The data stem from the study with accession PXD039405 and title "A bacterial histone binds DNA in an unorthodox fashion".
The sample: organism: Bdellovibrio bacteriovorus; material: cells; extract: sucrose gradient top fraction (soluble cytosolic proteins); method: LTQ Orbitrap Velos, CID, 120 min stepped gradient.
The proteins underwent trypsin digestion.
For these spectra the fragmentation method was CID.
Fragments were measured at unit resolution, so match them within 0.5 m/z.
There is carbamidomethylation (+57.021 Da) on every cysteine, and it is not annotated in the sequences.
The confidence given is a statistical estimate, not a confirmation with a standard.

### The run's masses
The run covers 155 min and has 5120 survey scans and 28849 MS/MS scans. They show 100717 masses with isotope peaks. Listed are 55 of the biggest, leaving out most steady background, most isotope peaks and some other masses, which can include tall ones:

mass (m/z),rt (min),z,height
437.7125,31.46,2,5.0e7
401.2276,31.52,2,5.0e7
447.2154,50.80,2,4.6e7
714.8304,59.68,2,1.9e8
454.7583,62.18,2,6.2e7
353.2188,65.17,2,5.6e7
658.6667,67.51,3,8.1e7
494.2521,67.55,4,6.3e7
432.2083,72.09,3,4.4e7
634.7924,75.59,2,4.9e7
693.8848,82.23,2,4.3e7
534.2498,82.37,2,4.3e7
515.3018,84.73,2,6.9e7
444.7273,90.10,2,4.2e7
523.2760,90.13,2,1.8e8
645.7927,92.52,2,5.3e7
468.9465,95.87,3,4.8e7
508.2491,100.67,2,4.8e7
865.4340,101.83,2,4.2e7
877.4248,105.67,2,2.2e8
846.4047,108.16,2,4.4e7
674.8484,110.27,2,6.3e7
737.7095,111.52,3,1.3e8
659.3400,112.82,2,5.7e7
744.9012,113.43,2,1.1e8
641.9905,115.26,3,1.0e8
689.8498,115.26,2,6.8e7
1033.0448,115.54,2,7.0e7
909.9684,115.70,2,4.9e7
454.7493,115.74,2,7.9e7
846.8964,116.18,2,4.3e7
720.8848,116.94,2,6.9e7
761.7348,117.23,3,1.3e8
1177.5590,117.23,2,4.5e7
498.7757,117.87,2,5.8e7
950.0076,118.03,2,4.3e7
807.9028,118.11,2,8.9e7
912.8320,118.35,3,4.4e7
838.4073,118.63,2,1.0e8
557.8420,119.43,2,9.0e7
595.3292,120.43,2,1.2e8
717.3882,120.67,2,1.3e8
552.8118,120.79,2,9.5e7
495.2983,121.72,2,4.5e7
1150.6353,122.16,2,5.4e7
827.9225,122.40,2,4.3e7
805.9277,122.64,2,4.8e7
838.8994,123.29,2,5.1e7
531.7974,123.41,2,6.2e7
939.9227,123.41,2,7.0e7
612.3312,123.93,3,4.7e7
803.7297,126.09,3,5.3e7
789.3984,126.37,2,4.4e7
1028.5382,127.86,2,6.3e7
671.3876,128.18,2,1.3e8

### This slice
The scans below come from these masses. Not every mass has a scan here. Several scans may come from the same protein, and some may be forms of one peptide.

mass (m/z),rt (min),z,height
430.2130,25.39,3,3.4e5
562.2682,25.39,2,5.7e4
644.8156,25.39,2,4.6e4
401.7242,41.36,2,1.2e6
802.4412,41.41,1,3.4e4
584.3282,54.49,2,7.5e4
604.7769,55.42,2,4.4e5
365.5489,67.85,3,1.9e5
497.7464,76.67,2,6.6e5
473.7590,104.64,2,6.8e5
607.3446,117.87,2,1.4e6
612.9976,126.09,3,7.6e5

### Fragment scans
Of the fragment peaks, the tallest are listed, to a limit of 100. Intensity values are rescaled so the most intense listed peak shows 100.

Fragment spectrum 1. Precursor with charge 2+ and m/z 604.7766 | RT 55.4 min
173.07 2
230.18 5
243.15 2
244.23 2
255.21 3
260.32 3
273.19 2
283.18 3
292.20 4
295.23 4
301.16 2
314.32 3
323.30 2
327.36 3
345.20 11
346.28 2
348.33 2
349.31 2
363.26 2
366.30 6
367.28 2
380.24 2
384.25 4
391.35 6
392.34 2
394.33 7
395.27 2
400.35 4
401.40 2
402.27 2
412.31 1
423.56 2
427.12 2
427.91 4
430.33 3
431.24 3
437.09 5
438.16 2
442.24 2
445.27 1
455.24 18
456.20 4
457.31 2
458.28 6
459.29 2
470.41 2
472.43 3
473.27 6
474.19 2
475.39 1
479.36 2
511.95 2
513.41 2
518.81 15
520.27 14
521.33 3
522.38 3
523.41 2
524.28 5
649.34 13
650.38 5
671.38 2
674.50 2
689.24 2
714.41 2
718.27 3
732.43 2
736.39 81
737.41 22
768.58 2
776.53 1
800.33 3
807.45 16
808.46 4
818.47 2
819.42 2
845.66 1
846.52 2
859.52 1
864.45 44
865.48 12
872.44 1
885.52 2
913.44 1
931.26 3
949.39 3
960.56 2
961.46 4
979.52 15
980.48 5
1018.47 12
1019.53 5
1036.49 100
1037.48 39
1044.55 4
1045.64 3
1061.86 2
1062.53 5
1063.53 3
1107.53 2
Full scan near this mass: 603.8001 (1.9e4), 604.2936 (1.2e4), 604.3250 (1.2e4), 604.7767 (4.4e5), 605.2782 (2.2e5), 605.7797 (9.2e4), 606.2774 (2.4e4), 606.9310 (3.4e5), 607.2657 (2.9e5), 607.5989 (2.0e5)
Peptide matches: {"TAGDGASEEMLK": "very high, 99%"}
From: Ribonuclease G (cafA, Q6MGS1)
Identified fragments:
mz,ion
260.32,y2
391.35,y3
520.27,y4
649.34,y5
736.39,y6
807.45,y7
864.45,y8
979.52,y9
1036.49,y10
518.81,y10++
1107.53,y11
173.07,b2
230.18,b3
345.20,b4
473.27,b6
689.24,b8
949.39,b10
1062.53,b11
961.46,y9-H2O
1018.47,y10-H2O
384.25,b5-H2O
455.24,b6-H2O
671.38,b8-H2O
800.33,b9-H2O
1044.55,b11-H2O
456.20,b6-H2O isotope
474.19,b6 isotope
521.33,y4 isotope
650.38,y5 isotope
737.41,y6 isotope
808.46,y7 isotope
865.48,y8 isotope
980.48,y9 isotope
1037.48,y10 isotope
1045.64,b11-H2O isotope
1063.53,b11 isotope

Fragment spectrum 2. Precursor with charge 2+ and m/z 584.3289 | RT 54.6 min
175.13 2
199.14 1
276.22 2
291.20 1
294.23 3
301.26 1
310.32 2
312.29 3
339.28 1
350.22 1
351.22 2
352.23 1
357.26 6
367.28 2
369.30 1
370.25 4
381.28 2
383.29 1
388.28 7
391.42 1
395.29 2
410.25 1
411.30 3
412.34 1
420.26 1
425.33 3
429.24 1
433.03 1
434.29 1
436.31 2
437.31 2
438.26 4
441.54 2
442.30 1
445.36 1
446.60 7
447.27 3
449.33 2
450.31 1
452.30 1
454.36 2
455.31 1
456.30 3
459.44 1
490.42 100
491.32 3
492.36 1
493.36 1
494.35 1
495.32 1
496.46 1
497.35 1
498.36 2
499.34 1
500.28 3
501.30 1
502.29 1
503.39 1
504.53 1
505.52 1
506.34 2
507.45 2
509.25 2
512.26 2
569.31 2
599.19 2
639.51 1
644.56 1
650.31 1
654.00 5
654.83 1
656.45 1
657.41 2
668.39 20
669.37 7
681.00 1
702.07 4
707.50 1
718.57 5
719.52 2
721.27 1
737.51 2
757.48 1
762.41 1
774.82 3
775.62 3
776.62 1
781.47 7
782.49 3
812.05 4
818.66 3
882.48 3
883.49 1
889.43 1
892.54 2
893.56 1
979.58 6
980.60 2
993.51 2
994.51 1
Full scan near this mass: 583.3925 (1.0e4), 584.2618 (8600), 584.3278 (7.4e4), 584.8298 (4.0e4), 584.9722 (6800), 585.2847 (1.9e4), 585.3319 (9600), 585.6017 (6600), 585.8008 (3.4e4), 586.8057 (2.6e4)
Peptide matches: {"TSPTLVGSIHR": "very high, 99%"}
From: Ribonuclease G (cafA, Q6MGS1)
Identified fragments:
mz,ion
312.29,y2
425.33,y3
512.26,y4
668.39,y6
781.47,y7
882.48,y8
979.58,y9
490.42,y9++
500.28,b5
294.23,y2-H2O
669.37,y6 isotope
782.49,y7 isotope
883.49,y8 isotope
980.60,y9 isotope

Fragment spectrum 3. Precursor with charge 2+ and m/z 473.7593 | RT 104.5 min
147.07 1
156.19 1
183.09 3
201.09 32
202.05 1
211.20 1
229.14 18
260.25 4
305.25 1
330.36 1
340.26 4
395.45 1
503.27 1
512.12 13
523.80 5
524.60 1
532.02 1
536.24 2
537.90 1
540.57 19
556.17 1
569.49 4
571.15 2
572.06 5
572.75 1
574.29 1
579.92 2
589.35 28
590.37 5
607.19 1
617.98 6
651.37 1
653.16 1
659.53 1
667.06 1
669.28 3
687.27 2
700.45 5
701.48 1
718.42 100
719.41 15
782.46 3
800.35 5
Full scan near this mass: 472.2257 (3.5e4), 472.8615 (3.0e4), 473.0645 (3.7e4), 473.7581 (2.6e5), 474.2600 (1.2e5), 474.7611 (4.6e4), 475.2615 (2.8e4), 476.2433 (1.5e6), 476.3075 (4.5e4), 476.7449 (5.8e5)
Peptide matches: {"DLEDTILK": "moderate, 80%", "none of these": "very low, 20%"}
From: Ribonuclease G (cafA, Q6MGS1), if the peptide is right
Identified fragments:
mz,ion
260.25,y2
589.35,y5
718.42,y6
229.14,b2
800.35,b7
700.45,y6-H2O
340.26,b3-H2O
669.28,b6-H2O
782.46,b7-H2O
201.09,a2
590.37,y5 isotope
719.41,y6 isotope

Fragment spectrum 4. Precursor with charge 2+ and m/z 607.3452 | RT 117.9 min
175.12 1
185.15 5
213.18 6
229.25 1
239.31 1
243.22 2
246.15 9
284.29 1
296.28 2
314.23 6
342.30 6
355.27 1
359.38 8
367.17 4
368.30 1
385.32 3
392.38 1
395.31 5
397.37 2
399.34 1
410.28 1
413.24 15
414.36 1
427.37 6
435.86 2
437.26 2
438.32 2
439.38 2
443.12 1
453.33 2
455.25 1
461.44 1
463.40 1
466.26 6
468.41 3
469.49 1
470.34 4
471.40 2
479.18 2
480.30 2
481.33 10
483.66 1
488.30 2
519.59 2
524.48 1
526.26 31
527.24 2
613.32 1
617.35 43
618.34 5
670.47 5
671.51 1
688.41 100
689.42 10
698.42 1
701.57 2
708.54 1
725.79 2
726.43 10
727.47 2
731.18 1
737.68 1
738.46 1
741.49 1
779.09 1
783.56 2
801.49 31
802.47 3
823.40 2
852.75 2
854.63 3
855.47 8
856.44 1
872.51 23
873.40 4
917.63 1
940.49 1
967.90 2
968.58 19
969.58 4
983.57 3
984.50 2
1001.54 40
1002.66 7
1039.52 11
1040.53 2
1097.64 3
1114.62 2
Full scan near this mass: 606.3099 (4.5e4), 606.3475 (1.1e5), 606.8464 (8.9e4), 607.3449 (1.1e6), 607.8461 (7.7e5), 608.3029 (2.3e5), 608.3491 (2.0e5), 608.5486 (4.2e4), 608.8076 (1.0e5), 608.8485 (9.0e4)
Peptide matches: {"VLEALAEELAR": "very high, 99%"}
From: Ribonuclease G (cafA, Q6MGS1)
Identified fragments:
mz,ion
246.15,y2
359.38,y3
617.35,y5
688.41,y6
801.49,y7
872.51,y8
1001.54,y9
213.18,b2
413.24,b4
526.26,b5
726.43,b7
968.58,b9
1039.52,b10
470.34,y4-H2O
670.47,y6-H2O
854.63,y8-H2O
983.57,y9-H2O
1097.64,y10-NH3
395.31,b4-H2O
185.15,a2
314.23,a3
385.32,a4
414.36,b4 isotope
527.24,b5 isotope
618.34,y5 isotope
671.51,y6-H2O isotope
689.42,y6 isotope
727.47,b7 isotope
802.47,y7 isotope
873.40,y8 isotope
969.58,b9 isotope
1002.66,y9 isotope
1040.53,b10 isotope

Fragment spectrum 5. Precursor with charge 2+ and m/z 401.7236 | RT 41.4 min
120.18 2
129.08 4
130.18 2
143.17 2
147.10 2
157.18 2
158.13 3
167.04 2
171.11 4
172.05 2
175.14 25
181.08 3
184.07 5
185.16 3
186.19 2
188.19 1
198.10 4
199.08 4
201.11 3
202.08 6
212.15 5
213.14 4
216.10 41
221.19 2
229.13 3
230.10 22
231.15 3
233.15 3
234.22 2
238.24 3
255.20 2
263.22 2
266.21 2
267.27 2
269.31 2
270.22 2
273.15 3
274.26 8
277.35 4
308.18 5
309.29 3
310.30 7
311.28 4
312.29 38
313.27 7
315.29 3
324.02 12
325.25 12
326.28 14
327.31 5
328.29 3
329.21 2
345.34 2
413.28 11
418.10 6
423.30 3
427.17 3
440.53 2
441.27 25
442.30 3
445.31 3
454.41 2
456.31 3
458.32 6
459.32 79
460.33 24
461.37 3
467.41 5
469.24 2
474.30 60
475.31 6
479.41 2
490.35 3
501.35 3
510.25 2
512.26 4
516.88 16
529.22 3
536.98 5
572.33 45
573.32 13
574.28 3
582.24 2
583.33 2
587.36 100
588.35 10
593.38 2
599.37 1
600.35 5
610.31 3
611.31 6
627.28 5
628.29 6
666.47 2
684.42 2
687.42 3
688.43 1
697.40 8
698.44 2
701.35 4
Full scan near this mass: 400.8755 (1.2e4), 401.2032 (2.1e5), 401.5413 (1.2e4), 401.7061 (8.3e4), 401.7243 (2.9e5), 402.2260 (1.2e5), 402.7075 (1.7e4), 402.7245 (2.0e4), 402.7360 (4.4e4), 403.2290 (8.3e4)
Peptide matches: {"TNLEAVR": "very high, 99%"}
From: Ribonuclease G (cafA, Q6MGS1)
Identified fragments:
mz,ion
175.14,y1
274.26,y2
474.30,y4
587.36,y5
701.35,y6
216.10,b2
458.32,b4
529.22,b5
628.29,b6
158.13,y1-NH3
456.31,y4-H2O
198.10,b2-H2O
199.08,b2-NH3
441.27,b4-NH3
512.26,b5-NH3
610.31,b6-H2O
611.31,b6-NH3
442.30,b4-NH3 isotope
475.31,y4 isotope
588.35,y5 isotope

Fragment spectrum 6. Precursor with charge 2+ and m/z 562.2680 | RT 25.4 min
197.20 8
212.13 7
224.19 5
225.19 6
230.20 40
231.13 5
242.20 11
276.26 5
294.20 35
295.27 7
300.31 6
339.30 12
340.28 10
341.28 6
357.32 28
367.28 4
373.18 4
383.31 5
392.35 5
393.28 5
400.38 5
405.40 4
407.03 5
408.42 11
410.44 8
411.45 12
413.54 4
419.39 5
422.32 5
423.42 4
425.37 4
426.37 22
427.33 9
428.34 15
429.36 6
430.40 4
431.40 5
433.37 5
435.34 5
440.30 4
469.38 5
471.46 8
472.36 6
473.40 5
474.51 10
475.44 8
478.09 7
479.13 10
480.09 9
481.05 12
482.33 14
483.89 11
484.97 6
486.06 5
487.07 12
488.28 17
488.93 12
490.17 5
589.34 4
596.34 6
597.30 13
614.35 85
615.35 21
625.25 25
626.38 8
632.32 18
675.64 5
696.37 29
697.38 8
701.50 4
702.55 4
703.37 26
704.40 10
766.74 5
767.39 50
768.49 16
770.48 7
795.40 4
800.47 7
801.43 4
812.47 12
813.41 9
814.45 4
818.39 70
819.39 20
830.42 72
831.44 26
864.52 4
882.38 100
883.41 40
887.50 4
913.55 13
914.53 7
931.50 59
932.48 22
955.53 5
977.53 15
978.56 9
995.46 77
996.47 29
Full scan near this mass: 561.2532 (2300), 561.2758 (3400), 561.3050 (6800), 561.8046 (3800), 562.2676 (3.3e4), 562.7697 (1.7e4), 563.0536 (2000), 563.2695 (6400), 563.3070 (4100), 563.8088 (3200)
Peptide matches: not identified

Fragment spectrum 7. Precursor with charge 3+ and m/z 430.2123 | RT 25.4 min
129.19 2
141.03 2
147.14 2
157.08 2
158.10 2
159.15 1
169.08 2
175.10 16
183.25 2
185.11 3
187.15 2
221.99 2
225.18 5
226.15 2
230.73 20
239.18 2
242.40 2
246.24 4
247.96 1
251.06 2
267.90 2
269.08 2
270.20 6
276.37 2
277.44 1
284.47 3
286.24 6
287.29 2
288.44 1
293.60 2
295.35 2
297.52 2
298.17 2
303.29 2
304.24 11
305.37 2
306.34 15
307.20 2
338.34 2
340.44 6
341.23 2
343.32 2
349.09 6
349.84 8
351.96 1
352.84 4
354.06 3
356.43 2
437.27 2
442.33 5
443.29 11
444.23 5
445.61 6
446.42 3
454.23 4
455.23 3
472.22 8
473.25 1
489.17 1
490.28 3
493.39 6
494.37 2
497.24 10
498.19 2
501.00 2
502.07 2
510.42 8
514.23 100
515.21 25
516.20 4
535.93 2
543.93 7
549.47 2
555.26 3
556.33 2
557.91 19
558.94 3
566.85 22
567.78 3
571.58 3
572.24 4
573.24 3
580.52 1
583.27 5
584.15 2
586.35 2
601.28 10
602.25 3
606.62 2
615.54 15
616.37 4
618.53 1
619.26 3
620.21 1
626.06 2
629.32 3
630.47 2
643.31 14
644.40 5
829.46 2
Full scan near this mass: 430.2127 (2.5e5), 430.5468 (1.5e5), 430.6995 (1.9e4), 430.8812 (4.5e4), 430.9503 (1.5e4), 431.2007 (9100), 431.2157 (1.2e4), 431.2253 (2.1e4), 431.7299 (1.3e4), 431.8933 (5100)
Peptide matches: {"RIEDEGERER": "very high, 99%"}
From: Ribonuclease G (cafA, Q6MGS1)
Identified fragments:
mz,ion
175.10,y1
304.24,y2
230.73,y3++
510.42,y8++
566.85,y9++
270.20,b2
514.23,b4
643.31,b5
829.46,b7
157.08,y1-H2O
443.29,y3-NH3
572.24,y4-NH3
497.24,b4-NH3
557.91,b9++ or y9-H2O++
498.19,b4-NH3 isotope
515.21,b4 isotope
644.40,b5 isotope

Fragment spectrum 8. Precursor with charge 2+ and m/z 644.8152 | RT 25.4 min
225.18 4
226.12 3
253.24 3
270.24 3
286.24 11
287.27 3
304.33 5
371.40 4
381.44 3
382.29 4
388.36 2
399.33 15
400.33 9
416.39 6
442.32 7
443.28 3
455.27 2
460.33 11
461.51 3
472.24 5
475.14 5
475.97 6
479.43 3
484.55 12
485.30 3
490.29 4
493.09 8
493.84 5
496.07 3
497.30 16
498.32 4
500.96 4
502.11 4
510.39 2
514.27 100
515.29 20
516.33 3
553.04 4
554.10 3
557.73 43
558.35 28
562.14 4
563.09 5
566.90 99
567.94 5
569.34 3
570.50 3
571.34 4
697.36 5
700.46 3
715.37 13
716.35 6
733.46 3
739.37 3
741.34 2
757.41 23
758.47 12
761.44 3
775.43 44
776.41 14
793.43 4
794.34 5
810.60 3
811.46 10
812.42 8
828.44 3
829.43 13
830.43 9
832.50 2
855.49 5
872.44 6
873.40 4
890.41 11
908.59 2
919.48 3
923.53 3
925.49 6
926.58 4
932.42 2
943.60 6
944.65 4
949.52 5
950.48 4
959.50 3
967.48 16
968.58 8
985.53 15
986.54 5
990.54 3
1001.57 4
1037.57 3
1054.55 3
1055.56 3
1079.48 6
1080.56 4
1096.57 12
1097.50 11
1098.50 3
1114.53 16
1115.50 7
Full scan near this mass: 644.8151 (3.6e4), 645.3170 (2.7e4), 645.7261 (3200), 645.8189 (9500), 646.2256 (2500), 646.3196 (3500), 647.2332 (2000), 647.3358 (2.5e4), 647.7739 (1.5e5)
Same neutral mass as scan 7, at another charge and at about the same time. The peaks in common include scan 7's b2, b4, b7, y2 and y9++.
Peptide matches: {"RIEDEGERER": "very high, 99%"}
From: Ribonuclease G (cafA, Q6MGS1)
Identified fragments:
mz,ion
304.33,y2
460.33,y3
775.43,y6
890.41,y7
566.90,y9++
270.24,b2
399.33,b3
514.27,b4
700.46,b6
829.43,b7
985.53,b8
1114.53,b9
286.24,y2-H2O
442.32,y3-H2O
571.34,y4-H2O
757.41,y6-H2O
872.44,y7-H2O
1001.57,y8-H2O
253.24,b2-NH3
382.29,b3-NH3
497.30,b4-NH3
811.46,b7-H2O
967.48,b8-H2O
1096.57,b9-H2O
557.73,b9++ or y9-H2O++
461.51,y3 isotope
498.32,b4-NH3 isotope
515.29,b4 isotope
758.47,y6-H2O isotope
776.41,y6 isotope
986.54,b8 isotope

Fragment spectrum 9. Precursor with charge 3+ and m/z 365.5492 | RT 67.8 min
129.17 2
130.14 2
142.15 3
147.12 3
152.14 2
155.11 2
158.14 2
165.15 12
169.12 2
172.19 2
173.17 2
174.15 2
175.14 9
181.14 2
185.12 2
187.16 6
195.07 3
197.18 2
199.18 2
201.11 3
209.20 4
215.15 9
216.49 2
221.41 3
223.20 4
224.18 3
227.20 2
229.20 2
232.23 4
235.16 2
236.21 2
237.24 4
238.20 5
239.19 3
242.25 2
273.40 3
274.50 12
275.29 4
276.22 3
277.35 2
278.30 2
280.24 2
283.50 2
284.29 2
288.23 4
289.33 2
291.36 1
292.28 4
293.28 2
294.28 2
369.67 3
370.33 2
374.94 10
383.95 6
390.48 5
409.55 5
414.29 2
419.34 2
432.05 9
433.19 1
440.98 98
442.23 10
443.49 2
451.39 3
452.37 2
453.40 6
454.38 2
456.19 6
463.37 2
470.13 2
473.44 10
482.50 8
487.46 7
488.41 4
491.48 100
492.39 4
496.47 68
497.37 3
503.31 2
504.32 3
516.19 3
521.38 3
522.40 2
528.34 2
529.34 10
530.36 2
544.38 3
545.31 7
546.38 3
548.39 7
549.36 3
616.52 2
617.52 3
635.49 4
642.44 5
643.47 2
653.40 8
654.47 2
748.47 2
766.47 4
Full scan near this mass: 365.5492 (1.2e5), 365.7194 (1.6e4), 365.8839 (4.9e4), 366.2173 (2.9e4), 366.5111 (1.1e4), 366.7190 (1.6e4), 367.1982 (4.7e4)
Peptide matches: {"LTTHLSLPGR": "very high, 99%"}
From: Ribonuclease G (cafA, Q6MGS1)
Identified fragments:
mz,ion
175.14,y1
232.23,y2
165.15,y3++
529.34,y5
642.44,y6
440.98,y8++
491.48,y9++
215.15,b2
653.40,b6
766.47,b7
374.94,b7-H2O++
187.16,a2
432.05,y8-H2O++ or b8++
530.36,y5 isotope
643.47,y6 isotope
654.47,b6 isotope

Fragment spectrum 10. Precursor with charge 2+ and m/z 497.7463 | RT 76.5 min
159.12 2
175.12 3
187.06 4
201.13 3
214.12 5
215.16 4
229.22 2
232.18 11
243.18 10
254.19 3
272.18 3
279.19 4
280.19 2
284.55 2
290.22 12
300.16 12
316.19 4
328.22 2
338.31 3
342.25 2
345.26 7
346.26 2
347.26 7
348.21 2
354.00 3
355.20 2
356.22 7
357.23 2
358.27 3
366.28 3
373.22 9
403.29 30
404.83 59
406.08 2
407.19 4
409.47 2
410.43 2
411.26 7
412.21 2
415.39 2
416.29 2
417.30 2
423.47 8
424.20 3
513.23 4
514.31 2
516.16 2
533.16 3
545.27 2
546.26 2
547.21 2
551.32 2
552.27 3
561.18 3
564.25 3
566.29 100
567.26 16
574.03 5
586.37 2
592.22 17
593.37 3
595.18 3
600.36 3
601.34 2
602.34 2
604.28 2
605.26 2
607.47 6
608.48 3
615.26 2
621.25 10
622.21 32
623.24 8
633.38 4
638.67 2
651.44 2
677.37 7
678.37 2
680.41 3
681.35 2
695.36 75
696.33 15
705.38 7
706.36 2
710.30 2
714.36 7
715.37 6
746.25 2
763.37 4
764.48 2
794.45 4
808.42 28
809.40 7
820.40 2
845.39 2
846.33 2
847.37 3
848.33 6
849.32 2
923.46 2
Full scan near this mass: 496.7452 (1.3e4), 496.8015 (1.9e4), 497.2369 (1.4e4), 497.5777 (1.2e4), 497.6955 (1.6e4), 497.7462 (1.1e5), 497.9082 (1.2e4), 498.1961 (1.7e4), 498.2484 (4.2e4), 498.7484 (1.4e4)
Peptide matches: {"ADIEYLDR": "very high, 99%"}
From: Ribonuclease G (cafA, Q6MGS1)
Identified fragments:
mz,ion
175.12,y1
290.22,y2
403.29,y3
566.29,y4
695.36,y5
808.42,y6
404.83,y6++
923.46,y7
187.06,b2
300.16,b3
592.22,b5
705.38,b6
820.40,b7
411.26,b4-H2O
159.12,a2
412.21,b4-H2O isotope
567.26,y4 isotope
593.37,b5 isotope
696.33,y5 isotope
706.36,b6 isotope
809.40,y6 isotope

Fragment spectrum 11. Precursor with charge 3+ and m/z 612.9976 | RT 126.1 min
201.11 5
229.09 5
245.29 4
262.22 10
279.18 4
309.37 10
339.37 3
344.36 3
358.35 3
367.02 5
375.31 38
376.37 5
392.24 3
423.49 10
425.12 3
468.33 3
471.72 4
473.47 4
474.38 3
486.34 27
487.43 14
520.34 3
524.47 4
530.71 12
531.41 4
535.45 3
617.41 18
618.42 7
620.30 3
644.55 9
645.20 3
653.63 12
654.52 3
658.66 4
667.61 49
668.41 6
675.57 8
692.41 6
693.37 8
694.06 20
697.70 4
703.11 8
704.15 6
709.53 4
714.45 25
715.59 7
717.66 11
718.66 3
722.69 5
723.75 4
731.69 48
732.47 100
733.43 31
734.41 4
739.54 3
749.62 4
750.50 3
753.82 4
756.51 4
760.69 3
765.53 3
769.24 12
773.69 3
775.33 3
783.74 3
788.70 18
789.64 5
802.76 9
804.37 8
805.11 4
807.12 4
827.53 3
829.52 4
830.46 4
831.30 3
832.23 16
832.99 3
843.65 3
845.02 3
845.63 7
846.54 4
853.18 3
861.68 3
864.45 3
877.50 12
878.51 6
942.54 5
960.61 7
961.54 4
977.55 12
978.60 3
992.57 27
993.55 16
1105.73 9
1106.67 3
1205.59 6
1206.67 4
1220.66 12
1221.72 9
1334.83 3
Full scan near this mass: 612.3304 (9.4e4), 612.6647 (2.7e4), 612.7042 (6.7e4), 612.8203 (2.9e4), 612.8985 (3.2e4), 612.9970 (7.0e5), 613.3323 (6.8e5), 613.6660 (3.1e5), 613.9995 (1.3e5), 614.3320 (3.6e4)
Peptide matches: {"KPLFDLYDIDIEISR": "very high, 99%"}
From: Ribonuclease G (cafA, Q6MGS1)
Identified fragments:
mz,ion
262.22,y2
375.31,y3
617.41,y5
309.37,y5++
732.47,y6
845.63,y7
423.49,y7++
960.61,y8
339.37,b3
486.34,b4
714.45,b6
877.50,b7
992.57,b8
1105.73,b9
1220.66,b10
667.61,b11++
731.69,b12++
788.70,b13++
832.23,b14++
827.53,y7-H2O
942.54,y8-H2O
468.33,b4-H2O
376.37,y3 isotope
618.42,y5 isotope
715.59,b6 isotope
733.43,y6 isotope
846.54,y7 isotope
878.51,b7 isotope
961.54,y8 isotope
993.55,b8 isotope
1106.67,b9 isotope
1221.72,b10 isotope

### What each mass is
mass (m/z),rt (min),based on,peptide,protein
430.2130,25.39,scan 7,RIEDEGERER,cafA
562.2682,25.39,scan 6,unknown,-
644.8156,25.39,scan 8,RIEDEGERER,cafA
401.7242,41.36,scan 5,TNLEAVR,cafA
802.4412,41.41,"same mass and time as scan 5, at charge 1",TNLEAVR,cafA
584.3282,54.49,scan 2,TSPTLVGSIHR,cafA
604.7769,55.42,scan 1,TAGDGASEEMLK,cafA
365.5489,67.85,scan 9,LTTHLSLPGR,cafA
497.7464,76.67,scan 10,ADIEYLDR,cafA
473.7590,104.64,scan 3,DLEDTILK (uncertain),"cafA, if the peptide is right"
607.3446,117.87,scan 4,VLEALAEELAR,cafA
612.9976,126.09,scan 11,KPLFDLYDIDIEISR,cafA

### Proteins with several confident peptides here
- Scans 1, 2, 4, 5, 7, 8, 9, 10 and 11: 8 peptides of Ribonuclease G (cafA, Q6MGS1). These scans cover residues 33-43, 134-143, 159-168, 186-205, 278-292, 337-343 and 374-384 of its 505 residues. Scan 3 may belong here too.